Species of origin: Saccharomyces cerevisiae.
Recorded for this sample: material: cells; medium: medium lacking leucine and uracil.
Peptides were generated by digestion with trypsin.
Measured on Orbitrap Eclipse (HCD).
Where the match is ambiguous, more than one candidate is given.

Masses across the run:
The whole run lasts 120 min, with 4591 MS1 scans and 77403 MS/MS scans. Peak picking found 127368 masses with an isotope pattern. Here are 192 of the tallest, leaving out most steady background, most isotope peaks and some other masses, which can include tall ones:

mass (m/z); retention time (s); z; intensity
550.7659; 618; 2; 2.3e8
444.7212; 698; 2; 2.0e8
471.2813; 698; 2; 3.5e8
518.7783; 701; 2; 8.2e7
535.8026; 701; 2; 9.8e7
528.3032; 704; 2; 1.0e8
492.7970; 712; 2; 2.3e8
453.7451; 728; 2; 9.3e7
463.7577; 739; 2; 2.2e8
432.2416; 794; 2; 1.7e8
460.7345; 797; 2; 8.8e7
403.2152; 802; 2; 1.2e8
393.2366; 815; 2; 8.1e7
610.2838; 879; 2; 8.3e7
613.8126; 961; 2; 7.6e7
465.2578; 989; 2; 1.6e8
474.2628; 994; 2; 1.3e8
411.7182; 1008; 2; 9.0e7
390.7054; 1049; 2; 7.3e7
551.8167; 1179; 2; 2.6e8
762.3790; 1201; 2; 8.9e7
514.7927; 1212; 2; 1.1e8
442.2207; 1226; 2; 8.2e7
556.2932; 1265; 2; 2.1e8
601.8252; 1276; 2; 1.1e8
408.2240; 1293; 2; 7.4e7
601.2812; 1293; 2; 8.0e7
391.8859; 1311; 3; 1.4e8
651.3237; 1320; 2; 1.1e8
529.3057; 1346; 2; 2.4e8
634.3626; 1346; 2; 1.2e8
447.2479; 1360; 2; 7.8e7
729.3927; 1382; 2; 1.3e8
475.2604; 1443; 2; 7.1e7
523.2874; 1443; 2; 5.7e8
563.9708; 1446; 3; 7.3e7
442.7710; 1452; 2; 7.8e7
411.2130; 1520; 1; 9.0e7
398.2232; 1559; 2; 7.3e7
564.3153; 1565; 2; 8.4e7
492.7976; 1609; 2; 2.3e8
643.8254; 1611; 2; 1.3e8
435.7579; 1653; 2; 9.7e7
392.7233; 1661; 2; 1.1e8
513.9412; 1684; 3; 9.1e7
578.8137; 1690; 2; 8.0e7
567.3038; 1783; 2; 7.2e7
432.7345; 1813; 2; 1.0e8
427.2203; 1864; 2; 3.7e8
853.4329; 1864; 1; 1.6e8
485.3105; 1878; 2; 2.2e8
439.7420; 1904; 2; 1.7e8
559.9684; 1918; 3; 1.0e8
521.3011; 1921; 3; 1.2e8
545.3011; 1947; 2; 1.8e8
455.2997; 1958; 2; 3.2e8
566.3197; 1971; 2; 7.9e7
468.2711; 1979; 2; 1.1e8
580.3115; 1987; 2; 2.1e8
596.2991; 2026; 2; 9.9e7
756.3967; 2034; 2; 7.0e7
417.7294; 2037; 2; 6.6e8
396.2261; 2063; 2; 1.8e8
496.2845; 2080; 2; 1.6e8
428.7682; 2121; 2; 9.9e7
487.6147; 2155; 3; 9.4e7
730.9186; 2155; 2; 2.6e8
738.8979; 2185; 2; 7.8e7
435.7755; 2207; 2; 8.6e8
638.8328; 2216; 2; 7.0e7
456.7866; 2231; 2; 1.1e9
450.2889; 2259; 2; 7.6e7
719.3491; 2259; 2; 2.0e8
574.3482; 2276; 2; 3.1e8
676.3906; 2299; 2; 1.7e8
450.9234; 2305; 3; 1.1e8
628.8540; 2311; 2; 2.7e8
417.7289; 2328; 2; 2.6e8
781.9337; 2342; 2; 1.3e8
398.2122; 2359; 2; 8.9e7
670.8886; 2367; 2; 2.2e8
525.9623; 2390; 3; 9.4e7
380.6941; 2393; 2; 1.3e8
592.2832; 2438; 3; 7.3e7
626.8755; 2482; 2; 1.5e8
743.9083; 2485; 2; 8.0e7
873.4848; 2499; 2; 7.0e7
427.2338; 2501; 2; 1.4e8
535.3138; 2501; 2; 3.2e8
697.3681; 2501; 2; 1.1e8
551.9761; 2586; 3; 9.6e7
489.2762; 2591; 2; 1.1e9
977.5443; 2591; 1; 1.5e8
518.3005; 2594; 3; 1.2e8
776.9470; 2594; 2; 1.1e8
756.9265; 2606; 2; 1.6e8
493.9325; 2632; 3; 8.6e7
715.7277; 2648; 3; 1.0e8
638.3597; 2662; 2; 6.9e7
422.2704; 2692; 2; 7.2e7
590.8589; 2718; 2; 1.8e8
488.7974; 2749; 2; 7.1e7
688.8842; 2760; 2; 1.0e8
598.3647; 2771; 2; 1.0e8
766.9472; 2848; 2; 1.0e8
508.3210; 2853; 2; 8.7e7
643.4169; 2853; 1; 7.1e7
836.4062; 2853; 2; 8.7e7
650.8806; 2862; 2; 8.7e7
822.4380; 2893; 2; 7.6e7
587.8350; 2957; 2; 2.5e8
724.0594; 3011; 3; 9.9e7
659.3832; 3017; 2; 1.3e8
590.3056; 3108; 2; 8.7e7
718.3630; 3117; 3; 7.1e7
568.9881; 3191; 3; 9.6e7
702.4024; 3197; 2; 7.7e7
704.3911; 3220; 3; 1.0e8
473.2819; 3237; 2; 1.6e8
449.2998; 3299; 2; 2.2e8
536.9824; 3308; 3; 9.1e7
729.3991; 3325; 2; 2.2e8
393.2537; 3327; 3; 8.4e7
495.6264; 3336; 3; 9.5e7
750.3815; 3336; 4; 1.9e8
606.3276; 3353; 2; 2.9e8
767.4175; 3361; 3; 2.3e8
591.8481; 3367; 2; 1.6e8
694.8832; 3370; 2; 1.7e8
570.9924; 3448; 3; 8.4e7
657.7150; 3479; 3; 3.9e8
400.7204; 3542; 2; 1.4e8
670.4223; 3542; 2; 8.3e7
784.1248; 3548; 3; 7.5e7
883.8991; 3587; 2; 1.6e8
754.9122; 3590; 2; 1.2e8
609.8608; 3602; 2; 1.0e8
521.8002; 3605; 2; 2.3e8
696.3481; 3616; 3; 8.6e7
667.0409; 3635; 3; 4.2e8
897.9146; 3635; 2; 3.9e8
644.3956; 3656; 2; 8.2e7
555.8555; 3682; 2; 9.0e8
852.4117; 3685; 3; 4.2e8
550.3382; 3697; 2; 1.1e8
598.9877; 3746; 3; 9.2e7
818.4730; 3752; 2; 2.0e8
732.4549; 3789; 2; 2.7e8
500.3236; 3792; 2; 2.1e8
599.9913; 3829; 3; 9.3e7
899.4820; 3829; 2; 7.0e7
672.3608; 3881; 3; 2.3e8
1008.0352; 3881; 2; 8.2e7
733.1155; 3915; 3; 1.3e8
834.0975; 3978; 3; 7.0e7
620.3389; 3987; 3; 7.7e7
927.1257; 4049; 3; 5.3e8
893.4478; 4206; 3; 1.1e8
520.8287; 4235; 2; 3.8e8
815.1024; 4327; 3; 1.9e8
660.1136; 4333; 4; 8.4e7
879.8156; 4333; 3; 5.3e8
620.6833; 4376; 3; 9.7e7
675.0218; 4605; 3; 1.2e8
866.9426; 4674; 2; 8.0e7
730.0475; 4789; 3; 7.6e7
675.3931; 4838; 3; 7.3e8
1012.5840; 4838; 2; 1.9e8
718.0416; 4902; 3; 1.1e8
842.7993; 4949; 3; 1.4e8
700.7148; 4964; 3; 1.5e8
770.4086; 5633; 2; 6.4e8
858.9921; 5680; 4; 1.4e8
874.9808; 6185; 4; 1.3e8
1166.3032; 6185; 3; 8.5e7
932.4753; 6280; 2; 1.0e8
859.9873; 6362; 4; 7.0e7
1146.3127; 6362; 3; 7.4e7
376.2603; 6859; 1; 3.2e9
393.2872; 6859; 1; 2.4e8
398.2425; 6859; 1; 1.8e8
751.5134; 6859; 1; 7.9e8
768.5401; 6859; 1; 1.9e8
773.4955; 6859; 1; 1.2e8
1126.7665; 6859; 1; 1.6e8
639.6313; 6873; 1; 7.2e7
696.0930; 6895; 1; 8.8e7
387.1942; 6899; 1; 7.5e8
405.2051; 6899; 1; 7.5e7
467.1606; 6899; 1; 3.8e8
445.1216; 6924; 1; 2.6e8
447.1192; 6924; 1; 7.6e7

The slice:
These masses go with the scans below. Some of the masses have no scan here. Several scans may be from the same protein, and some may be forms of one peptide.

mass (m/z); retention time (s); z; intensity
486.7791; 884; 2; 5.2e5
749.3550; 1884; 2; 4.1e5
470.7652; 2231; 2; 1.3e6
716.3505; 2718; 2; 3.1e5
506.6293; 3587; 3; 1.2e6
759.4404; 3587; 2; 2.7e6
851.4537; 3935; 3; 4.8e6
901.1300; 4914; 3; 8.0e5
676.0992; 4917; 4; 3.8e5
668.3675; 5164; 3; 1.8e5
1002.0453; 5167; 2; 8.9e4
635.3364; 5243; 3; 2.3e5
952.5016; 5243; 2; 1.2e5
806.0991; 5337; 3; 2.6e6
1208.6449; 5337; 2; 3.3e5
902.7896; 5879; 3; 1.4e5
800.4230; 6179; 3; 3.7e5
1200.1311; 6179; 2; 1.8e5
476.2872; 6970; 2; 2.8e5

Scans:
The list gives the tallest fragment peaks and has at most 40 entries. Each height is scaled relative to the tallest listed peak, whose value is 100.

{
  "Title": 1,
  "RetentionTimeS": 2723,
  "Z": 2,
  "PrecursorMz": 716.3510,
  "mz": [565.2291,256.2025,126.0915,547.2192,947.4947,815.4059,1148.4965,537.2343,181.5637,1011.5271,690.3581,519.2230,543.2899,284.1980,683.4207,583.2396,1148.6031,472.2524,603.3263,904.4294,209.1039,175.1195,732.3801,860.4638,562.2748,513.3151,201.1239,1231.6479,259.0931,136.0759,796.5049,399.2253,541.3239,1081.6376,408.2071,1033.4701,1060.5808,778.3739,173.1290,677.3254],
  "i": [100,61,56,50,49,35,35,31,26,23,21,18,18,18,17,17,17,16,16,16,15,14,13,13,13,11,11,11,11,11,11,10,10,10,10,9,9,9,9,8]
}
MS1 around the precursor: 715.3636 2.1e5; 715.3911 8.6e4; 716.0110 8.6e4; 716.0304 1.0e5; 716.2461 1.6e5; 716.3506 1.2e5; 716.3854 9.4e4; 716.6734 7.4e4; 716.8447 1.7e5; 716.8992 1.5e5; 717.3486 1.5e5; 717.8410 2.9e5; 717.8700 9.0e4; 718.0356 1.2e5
Best hit: K[+42.0106]LDEGDGISNWR
Match probability: 99%
Source protein: Calcium-transporting ATPase 2 (PMC1, P38929)
Ions assigned: 126.09: imm K(ac)-17; 175.12: y1; 256.20: a2; 284.20: b2; 399.23: b3; 562.27: y4; 732.38: y6; 904.43: y8; 1033.47: y9; 1148.50: y10

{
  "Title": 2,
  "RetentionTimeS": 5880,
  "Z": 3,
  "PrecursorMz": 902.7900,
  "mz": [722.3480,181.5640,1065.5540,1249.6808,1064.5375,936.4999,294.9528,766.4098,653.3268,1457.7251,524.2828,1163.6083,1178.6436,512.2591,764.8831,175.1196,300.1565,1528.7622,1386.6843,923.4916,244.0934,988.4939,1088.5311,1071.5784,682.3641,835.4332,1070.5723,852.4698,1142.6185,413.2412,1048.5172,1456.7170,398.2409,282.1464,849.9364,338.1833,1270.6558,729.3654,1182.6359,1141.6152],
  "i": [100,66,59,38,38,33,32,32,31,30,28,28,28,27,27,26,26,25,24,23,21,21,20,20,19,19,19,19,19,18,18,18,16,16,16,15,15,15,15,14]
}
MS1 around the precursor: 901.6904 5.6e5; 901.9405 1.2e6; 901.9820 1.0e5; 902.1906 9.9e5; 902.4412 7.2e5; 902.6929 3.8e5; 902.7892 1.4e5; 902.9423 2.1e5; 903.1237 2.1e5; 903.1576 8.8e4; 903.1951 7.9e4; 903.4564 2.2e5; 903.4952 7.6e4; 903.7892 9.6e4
Best hit: DQPMEK[+42.0106]FNIEK[+42.0106]VVQTIPFESSR
Match probability: 35%
Alternatives: something unlisted (confidence 65%)
Source protein: Calcium-transporting ATPase 2 (PMC1, P38929), if the peptide is right
Ions assigned: 175.12: y1; 244.09: b2; 413.24: int(IEK[+42.0106]); 722.35: y6; 835.43: y7; 1064.54: y9; 1163.61: y10

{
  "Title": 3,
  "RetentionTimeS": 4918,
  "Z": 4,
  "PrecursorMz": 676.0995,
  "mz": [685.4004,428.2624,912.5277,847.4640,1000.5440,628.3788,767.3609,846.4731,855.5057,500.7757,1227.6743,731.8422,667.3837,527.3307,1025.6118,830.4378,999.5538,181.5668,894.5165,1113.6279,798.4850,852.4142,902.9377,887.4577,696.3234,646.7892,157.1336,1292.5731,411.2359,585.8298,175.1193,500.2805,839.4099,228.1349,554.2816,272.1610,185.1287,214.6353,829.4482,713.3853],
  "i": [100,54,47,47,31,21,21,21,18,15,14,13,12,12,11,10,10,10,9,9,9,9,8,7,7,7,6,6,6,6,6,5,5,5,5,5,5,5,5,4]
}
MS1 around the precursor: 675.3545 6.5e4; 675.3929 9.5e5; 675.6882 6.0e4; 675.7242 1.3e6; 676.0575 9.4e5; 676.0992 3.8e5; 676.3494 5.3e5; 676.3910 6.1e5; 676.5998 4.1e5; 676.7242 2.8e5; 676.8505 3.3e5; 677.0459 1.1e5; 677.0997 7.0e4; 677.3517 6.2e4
Best hit: LASAAALDALTK[+42.0106]AAVDNSHDK[+42.0106]TMFR
Match probability: 90%
Source protein: T-complex protein 1 subunit beta (CCT2, P39076)
Ions assigned: 157.13: a2; 175.12: y1; 185.13: b2; 272.16: b3; 554.28: y4; 646.79: y10(2+); 696.32: y11(2+); 713.39: b8; 731.84: y12(2+); 767.36: y13(2+); 839.41: y6; 852.41: y14(2+); 902.94: y15(2+); 1292.57: y10

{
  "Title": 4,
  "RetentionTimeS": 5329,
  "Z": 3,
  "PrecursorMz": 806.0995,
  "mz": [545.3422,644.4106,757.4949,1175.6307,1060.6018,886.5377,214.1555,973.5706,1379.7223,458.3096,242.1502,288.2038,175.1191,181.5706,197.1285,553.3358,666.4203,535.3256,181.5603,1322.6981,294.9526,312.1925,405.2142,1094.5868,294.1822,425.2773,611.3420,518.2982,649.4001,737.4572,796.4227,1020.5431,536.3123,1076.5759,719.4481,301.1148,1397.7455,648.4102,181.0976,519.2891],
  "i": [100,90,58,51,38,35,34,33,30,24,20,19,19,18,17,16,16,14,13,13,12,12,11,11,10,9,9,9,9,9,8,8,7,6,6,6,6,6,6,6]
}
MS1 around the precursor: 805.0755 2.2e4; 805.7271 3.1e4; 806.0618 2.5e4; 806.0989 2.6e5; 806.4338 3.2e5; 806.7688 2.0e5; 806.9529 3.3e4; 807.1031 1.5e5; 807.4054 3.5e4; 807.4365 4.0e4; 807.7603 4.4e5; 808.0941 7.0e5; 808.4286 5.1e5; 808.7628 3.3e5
Best hit: QLPTILADNAGFDSSELVSK[+42.0106]LR
Match probability: 99%
Source protein: T-complex protein 1 subunit beta (CCT2, P39076)
Ions assigned: 175.12: y1; 214.16: a2; 242.15: b2; 288.20: y2; 294.18: int(LPT-18); 301.11: int(ADN); 312.19: int(LPT); 425.28: int(LPTI); 458.31: y3; 535.33: b5-18; 536.31: b5-17; 545.34: y4; 553.34: b5; 611.34: int(PTILAD); 644.41: y5; 648.41: b6-18; 649.40: b6-17; 666.42: b6; 719.45: b7-18; 737.46: b7; 757.49: y6; 886.54: y7; 973.57: y8; 1020.54: b10-17; 1060.60: y9; 1076.58: b11-18; 1094.59: b11; 1175.63: y10; 1322.70: y11; 1379.72: y12

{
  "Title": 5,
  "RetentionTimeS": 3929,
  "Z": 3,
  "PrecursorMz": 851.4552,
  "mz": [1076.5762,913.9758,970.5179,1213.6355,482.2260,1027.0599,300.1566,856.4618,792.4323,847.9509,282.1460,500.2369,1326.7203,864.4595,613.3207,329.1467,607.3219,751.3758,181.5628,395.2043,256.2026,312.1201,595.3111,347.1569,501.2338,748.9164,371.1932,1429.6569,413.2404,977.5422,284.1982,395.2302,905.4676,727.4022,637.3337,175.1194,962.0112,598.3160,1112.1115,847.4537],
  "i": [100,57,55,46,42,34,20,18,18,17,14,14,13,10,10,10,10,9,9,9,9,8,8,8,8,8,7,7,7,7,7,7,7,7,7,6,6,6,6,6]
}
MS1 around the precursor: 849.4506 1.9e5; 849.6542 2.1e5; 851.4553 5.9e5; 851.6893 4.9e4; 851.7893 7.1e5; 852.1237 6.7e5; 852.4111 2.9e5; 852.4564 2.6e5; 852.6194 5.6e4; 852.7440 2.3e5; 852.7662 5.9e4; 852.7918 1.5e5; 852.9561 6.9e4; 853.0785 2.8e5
Best hit: EAEK[+42.0106]LIDQSK[+42.0106]IHPQTIIEGYR
Match probability: 90%
Source protein: T-complex protein 1 subunit beta (CCT2, P39076)
Ions assigned: 175.12: y1; 256.20: int(K[+42.0106]L-28); 282.15: int(EK[+42.0106]-18); 284.20: int(K[+42.0106]L); 300.16: int(EK[+42.0106]); 312.12: b3-18; 371.19: int(AEK[+42.0106]); 395.20: y3; 395.23: int(EK[+42.0106]L-18); 413.24: int(EK[+42.0106]L); 482.23: b4-18; 500.24: b4; 501.23: int(DQSK[+42.0106]); 595.31: b5-18; 598.32: y10-18(2+); 607.32: y10(2+); 613.32: b5; 637.33: y5; 748.92: y12(2+); 792.43: y13(2+); 847.45: y14-18(2+); 847.95: y14-17(2+); 856.46: y14(2+); 905.47: y15-17(2+); 913.98: y15(2+); 962.01: y16-17(2+); 970.52: y16(2+); 1027.06: y17(2+); 1076.58: y9; 1112.11: y18(2+); 1213.64: y10; 1326.72: y11

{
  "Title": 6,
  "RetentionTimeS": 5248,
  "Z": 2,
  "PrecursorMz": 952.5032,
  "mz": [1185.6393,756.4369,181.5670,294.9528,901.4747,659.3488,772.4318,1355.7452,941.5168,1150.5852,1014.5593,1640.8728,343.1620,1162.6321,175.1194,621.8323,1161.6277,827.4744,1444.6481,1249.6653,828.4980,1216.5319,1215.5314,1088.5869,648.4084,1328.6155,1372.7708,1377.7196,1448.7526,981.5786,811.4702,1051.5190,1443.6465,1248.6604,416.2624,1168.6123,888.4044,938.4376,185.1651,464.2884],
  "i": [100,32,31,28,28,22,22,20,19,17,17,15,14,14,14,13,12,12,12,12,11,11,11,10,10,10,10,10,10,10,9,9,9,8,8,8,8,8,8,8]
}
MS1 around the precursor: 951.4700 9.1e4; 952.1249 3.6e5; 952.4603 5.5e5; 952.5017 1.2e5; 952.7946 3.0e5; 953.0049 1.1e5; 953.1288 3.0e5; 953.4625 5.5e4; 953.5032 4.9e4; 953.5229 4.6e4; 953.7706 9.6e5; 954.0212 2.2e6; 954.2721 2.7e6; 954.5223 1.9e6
Best hit: NDLLANIVLNSTAFENR
Match probability: 90%
Source protein: Calcium-transporting ATPase 2 (PMC1, P38929)
Ions assigned: 175.12: y1; 343.16: b3; 938.44: y8; 1051.52: y9; 1150.59: y10; 1377.72: y12; 1448.75: y13

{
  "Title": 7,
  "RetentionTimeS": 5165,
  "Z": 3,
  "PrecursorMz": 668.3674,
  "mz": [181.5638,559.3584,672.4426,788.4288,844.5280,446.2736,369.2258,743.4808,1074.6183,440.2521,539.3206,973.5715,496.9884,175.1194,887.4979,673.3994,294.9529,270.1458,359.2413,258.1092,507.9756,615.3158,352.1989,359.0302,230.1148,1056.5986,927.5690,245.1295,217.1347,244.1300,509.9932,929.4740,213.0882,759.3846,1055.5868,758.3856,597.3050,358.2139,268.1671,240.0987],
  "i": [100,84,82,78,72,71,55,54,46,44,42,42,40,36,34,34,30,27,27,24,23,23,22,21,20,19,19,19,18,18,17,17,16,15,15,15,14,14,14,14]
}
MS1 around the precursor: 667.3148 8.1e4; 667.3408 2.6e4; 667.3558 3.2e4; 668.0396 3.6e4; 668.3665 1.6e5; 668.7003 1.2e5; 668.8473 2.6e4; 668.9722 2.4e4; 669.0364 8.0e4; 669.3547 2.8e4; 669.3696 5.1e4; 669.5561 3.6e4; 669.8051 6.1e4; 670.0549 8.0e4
Best hit: QEPFIGSK[+42.0106]TETALLSLAR
Match probability: 99%
Source protein: Calcium-transporting ATPase 2 (PMC1, P38929)
Ions assigned: 175.12: y1; 217.13: int(PF-28); 230.11: a2; 240.10: b2-18; 245.13: int(PF); 258.11: b2; 358.21: int(PFI); 359.24: y3; 446.27: y4; 559.36: y5; 597.31: b5-18; 615.32: b5; 672.44: y6; 743.48: y7; 844.53: y8; 929.47: b8; 973.57: y9; 1056.60: y10-18; 1074.62: y10

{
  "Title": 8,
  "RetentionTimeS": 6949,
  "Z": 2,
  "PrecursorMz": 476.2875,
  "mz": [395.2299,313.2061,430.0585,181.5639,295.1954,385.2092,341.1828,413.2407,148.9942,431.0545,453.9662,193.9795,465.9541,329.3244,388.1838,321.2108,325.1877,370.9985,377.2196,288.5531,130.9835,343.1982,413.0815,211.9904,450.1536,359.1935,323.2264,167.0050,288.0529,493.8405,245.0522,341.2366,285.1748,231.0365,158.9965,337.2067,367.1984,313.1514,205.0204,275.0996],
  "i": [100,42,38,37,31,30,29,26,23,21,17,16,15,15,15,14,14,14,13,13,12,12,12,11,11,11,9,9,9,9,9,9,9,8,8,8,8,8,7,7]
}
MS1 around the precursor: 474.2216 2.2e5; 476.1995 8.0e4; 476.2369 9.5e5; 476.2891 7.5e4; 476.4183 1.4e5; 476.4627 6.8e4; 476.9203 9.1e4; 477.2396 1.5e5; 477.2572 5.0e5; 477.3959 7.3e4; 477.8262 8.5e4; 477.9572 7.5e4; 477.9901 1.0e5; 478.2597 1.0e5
Best hit: not identified

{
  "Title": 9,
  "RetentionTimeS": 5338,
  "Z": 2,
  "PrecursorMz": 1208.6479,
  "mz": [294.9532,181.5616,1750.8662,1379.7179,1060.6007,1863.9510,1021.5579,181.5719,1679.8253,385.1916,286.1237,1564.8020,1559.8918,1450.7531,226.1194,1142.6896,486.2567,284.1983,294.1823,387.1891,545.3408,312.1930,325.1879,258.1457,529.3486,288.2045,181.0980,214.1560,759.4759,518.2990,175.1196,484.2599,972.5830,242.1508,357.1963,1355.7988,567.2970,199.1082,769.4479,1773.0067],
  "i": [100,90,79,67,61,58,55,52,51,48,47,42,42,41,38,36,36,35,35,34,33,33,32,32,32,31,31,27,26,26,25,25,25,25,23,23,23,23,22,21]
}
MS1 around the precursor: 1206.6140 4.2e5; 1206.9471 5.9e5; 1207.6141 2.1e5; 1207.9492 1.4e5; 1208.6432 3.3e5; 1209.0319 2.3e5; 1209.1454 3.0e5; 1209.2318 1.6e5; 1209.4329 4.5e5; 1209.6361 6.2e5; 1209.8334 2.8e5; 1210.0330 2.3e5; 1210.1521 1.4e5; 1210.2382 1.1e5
Same neutral mass as scan 4, in a different charge state and at about the same time. Recurring here: that scan's b2, y1, y2, y4, y9 and y12.
Best hit: QLPTILADNAGFDSSELVSK[+42.0106]LR
Match probability: 99%
Source protein: T-complex protein 1 subunit beta (CCT2, P39076)
Ions assigned: 175.12: y1; 214.16: a2; 242.15: b2; 288.20: y2; 294.18: int(LPT-18); 312.19: int(LPT); 545.34: y4; 1060.60: y9; 1379.72: y12; 1450.75: y13; 1564.80: y14; 1679.83: y15; 1750.87: y16; 1863.95: y17

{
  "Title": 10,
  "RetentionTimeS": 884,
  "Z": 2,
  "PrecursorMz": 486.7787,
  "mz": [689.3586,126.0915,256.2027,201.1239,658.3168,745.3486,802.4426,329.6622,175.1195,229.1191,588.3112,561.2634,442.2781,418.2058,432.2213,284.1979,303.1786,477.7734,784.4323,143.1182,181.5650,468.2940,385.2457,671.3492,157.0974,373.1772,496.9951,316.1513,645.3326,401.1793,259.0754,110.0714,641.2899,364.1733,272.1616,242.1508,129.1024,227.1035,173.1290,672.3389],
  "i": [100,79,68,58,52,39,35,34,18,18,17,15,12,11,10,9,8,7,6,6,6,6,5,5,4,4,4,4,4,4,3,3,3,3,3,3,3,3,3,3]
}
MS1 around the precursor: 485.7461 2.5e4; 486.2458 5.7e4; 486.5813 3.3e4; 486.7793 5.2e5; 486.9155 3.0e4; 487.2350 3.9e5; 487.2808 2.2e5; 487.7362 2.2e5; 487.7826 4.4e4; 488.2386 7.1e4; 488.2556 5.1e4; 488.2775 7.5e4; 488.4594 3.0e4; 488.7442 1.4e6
Best hit: K[+42.0106]LTK[+42.0106]NER
Match probability: 90%
Source protein: Calcium-transporting ATPase 2 (PMC1, P38929)
Ions assigned: 126.09: imm K(ac)-17; 143.12: a1; 175.12: y1; 256.20: a2; 272.16: int(TK[+42.0106]); 284.20: b2; 385.25: b3; 401.18: y3-17; 418.21: y3; 477.77: precursor-18(2+); 588.31: y4; 671.35: y5-18; 672.34: y5-17; 689.36: y5; 784.43: y6-18; 802.44: y6

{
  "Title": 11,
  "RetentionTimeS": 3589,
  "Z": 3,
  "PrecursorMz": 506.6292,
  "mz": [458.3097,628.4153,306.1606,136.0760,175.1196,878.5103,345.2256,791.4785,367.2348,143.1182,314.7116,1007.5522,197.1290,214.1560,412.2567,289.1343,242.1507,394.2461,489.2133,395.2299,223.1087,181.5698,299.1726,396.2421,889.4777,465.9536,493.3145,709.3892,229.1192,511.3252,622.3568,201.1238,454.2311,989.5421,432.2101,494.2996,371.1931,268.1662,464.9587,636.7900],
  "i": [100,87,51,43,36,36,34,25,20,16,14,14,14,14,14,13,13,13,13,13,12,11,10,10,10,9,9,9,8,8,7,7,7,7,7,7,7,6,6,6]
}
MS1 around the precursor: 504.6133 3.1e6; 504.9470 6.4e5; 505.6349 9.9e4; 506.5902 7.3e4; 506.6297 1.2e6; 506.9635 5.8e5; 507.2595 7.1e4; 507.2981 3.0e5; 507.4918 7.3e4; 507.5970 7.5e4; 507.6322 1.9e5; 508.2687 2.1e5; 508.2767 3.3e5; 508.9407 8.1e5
Best hit: QLGIVESYK[+42.0106]LK[+42.0106]R
Match probability: 90%
Source protein: T-complex protein 1 subunit beta (CCT2, P39076)
Ions assigned: 136.08: imm Y; 143.12: imm K(ac); 175.12: y1; 201.12: int(VE-28); 214.16: a2; 229.12: int(VE); 242.15: b2; 299.17: b3; 314.71: y4(2+); 345.23: y2; 394.25: b4-18; 395.23: b4-17; 396.24: y5(2+); 412.26: b4; 458.31: y3; 493.31: b5-18; 494.30: b5-17; 511.33: b5; 622.36: b6-18; 628.42: y4; 709.39: b7-18; 791.48: y5; 878.51: y6; 989.54: y7-18; 1007.55: y7

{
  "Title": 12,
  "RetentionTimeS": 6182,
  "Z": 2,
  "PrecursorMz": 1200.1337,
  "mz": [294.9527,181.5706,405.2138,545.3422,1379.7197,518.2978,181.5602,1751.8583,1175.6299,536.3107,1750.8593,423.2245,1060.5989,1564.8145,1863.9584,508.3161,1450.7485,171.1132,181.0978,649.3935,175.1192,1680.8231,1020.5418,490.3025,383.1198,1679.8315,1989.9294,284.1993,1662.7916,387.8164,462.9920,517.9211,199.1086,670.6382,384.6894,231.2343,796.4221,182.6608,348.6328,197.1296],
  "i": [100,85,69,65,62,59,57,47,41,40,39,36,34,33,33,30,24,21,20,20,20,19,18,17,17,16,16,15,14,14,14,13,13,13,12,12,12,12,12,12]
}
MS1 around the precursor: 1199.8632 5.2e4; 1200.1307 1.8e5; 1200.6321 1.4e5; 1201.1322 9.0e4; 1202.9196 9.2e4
Compared with scan 4, this peptide measures about 17.02 Da lighter. Shared peaks include that scan's y1, y4, y9, y10 and y12. Shifted by that mass: scan 4's b5 to 536.31, b6 to 649.39.
Best hit: [-17.0265]-QLPTILADNAGFDSSELVSK[+42.0106]LR
Match probability: 99%
Source protein: T-complex protein 1 subunit beta (CCT2, P39076)
Ions assigned: 171.11: int(PT-28); 175.12: y1; 181.10: int(PT-18); 197.13: a2; 199.11: int(PT); 284.20: int(K[+42.0106]L); 405.21: b4-18; 423.22: b4; 508.32: a5; 518.30: b5-18; 536.31: b5; 545.34: y4; 649.39: b6; 1020.54: b10; 1060.60: y9; 1175.63: y10; 1379.72: y12; 1450.75: y13; 1564.81: y14; 1662.79: y15-17; 1679.83: y15; 1680.82: y15+i; 1750.86: y16; 1751.86: y16+i; 1863.96: y17

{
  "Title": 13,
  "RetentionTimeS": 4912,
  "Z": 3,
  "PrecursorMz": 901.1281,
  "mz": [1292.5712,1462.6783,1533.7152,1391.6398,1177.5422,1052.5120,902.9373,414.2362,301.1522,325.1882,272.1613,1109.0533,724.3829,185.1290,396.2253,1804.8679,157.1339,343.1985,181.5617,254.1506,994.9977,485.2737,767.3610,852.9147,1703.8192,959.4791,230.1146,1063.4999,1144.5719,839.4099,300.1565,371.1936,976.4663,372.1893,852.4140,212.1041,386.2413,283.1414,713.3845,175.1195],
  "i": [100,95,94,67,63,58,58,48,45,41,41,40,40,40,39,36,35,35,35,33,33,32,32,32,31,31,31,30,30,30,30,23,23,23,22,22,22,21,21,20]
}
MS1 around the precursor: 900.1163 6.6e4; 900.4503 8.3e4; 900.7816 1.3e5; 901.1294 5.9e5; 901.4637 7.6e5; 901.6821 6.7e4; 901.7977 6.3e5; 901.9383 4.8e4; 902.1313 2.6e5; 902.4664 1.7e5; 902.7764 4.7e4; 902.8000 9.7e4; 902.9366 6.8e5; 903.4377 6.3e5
Same neutral mass as scan 3, in a different charge state and at about the same time. The peaks in common include scan 3's b3, b8, y1, y6, y10, y13(2+), y14(2+) and y15(2+).
Best hit: LASAAALDALTK[+42.0106]AAVDNSHDK[+42.0106]TMFR
Match probability: 90%
Source protein: T-complex protein 1 subunit beta (CCT2, P39076)
Ions assigned: 157.13: a2; 175.12: y1; 185.13: b2; 212.10: int(ASA-18); 230.11: int(ASA); 254.15: b3-18; 272.16: b3; 300.16: int(ALD); 301.15: int(ASAA); 325.19: b4-18; 343.20: b4; 371.19: int(AALD); 386.24: a5; 396.23: b5-18; 414.24: b5; 485.27: b6; 713.38: b8; 724.38: y5; 767.36: y13(2+); 839.41: y6; 852.41: y14(2+); 852.91: y14(2+)+i; 902.94: y15(2+); 959.48: y16(2+); 976.47: y7; 995.00: y17(2+); 1052.51: y18(2+); 1063.50: y8; 1109.05: y19(2+); 1144.57: y20(2+); 1177.54: y9; 1292.57: y10; 1391.64: y11; 1462.68: y12; 1533.72: y13; 1703.82: y14; 1804.87: y15

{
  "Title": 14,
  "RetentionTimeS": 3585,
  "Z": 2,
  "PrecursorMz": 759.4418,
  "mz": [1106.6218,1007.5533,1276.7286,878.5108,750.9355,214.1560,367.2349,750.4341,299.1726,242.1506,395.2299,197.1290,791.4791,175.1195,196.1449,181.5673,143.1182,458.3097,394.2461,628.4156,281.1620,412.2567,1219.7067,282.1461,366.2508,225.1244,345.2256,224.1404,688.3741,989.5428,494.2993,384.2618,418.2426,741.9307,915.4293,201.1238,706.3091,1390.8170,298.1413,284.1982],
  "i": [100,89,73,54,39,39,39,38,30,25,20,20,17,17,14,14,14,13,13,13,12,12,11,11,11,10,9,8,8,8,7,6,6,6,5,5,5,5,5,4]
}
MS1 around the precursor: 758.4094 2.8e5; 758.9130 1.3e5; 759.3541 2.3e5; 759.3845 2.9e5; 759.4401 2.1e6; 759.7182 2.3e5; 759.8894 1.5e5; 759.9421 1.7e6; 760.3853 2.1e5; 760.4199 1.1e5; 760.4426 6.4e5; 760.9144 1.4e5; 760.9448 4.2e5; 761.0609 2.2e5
The same neutral mass as scan 11, at another charge and at about the same time. The peaks in common include that scan's b4, y1, y2, y3, y4, y5, y6 and y7.
Best hit: QLGIVESYK[+42.0106]LK[+42.0106]R
Match probability: 90%
Source protein: T-complex protein 1 subunit beta (CCT2, P39076)
Ions assigned: 143.12: imm K(ac); 175.12: y1; 214.16: a2; 224.14: b2-18; 225.12: b2-17; 242.15: b2; 281.16: b3-18; 282.15: b3-17; 284.20: int(K[+42.0106]L); 299.17: b3; 345.23: y2; 384.26: a4; 394.25: b4-18; 395.23: b4-17; 412.26: b4; 458.31: y3; 494.30: b5-17; 628.42: y4; 750.43: precursor-18(2+); 750.94: precursor-18(2+)+i; 791.48: y5; 878.51: y6; 989.54: y7-18; 1007.55: y7; 1106.62: y8; 1219.71: y9; 1276.73: y10

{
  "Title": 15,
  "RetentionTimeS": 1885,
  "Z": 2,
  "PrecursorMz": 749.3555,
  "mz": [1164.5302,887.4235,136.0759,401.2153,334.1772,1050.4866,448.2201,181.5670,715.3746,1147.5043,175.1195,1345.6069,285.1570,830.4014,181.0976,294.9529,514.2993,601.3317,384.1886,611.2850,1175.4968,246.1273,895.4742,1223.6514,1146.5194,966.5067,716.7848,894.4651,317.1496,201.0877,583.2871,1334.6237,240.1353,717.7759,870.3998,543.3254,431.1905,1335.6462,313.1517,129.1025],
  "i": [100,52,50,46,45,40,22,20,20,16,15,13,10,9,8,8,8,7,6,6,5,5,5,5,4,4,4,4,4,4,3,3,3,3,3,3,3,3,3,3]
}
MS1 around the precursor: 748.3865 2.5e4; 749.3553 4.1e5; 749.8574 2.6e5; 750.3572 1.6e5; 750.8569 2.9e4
Best hit: YK[+42.0106]NYGDNSLPER
Match probability: 99%
Source protein: Calcium-transporting ATPase 2 (PMC1, P38929)
Ions assigned: 136.08: imm Y; 175.12: y1; 285.16: int(K[+42.0106]N); 317.15: b2-17; 334.18: b2; 384.19: y3-17; 401.22: y3; 431.19: b3-17; 448.22: b3; 514.30: y4; 583.29: a4; 601.33: y5; 611.29: b4; 715.37: y6; 830.40: y7; 870.40: y8-17; 887.42: y8; 1050.49: y9; 1146.52: y10-18; 1147.50: y10-17; 1164.53: y10

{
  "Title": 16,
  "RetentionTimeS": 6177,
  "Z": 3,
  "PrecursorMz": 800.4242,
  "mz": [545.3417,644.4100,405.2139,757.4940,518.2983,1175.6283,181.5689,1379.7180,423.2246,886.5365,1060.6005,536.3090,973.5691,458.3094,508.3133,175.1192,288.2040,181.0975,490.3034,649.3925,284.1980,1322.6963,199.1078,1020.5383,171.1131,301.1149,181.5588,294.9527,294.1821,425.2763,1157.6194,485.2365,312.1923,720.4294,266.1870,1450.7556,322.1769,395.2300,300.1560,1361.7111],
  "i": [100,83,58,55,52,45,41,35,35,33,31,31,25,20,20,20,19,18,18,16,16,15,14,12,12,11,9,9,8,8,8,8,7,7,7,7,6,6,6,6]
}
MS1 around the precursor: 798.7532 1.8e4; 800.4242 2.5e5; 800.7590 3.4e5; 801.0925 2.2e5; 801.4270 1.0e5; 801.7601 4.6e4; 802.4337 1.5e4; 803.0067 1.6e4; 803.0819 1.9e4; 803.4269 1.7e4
Same neutral mass as scan 12, in a different charge state and at about the same time. Shared peaks include scan 12's b6, b10, y1, y4, y9, y10, y12 and y13.
Best hit: [-17.0265]-QLPTILADNAGFDSSELVSK[+42.0106]LR
Match probability: 99%
Source protein: T-complex protein 1 subunit beta (CCT2, P39076)
Ions assigned: 171.11: int(PT-28); 175.12: y1; 181.10: int(PT-18); 199.11: int(PT); 284.20: int(K[+42.0106]L); 288.20: y2; 294.18: a3; 300.16: int(LAD); 301.11: int(ADN); 312.19: int(LPT); 322.18: b3; 395.23: a4; 405.21: b4-18; 423.22: b4; 425.28: int(LPTI); 458.31: y3; 508.31: a5; 518.30: b5-18; 536.31: b5; 545.34: y4; 644.41: y5; 649.39: b6; 720.43: b7; 757.49: y6; 886.54: y7; 973.57: y8; 1020.54: b10; 1060.60: y9; 1157.62: y10-18; 1175.63: y10; 1322.70: y11; 1361.71: y12-18; 1379.72: y12; 1450.76: y13

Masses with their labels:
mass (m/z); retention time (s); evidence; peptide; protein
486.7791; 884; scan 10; K[+42.0106]LTK[+42.0106]NER; PMC1
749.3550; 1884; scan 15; YK[+42.0106]NYGDNSLPER; PMC1
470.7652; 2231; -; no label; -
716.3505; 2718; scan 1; K[+42.0106]LDEGDGISNWR; PMC1
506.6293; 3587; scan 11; QLGIVESYK[+42.0106]LK[+42.0106]R; CCT2
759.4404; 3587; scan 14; QLGIVESYK[+42.0106]LK[+42.0106]R; CCT2
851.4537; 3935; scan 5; EAEK[+42.0106]LIDQSK[+42.0106]IHPQTIIEGYR; CCT2
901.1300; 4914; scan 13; LASAAALDALTK[+42.0106]AAVDNSHDK[+42.0106]TMFR; CCT2
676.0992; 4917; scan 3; LASAAALDALTK[+42.0106]AAVDNSHDK[+42.0106]TMFR; CCT2
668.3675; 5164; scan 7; QEPFIGSK[+42.0106]TETALLSLAR; PMC1
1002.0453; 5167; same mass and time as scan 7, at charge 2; QEPFIGSK[+42.0106]TETALLSLAR; PMC1
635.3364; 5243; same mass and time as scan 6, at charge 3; NDLLANIVLNSTAFENR; PMC1
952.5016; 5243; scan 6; NDLLANIVLNSTAFENR; PMC1
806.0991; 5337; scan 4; QLPTILADNAGFDSSELVSK[+42.0106]LR; CCT2
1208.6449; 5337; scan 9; QLPTILADNAGFDSSELVSK[+42.0106]LR; CCT2
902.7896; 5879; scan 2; DQPMEK[+42.0106]FNIEK[+42.0106]VVQTIPFESSR (only a guess); PMC1, if the peptide is right
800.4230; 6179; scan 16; [-17.0265]-QLPTILADNAGFDSSELVSK[+42.0106]LR; CCT2
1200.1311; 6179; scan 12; [-17.0265]-QLPTILADNAGFDSSELVSK[+42.0106]LR; CCT2
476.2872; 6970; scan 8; no label; -

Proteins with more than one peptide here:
- Scans 1, 6, 7, 10 and 15: 5 peptides of Calcium-transporting ATPase 2 (PMC1, P38929). These scans cover residues 88-99, 497-513, 566-583, 798-804 and 1037-1048 of its 1173 residues. Scan 2 may belong here too.
- Scans 3, 4, 5, 9, 11, 12, 13, 14 and 16: 4 peptides of T-complex protein 1 subunit beta (CCT2, P39076). These scans cover residues 105-150, 439-460 and 484-495 of its 527 residues.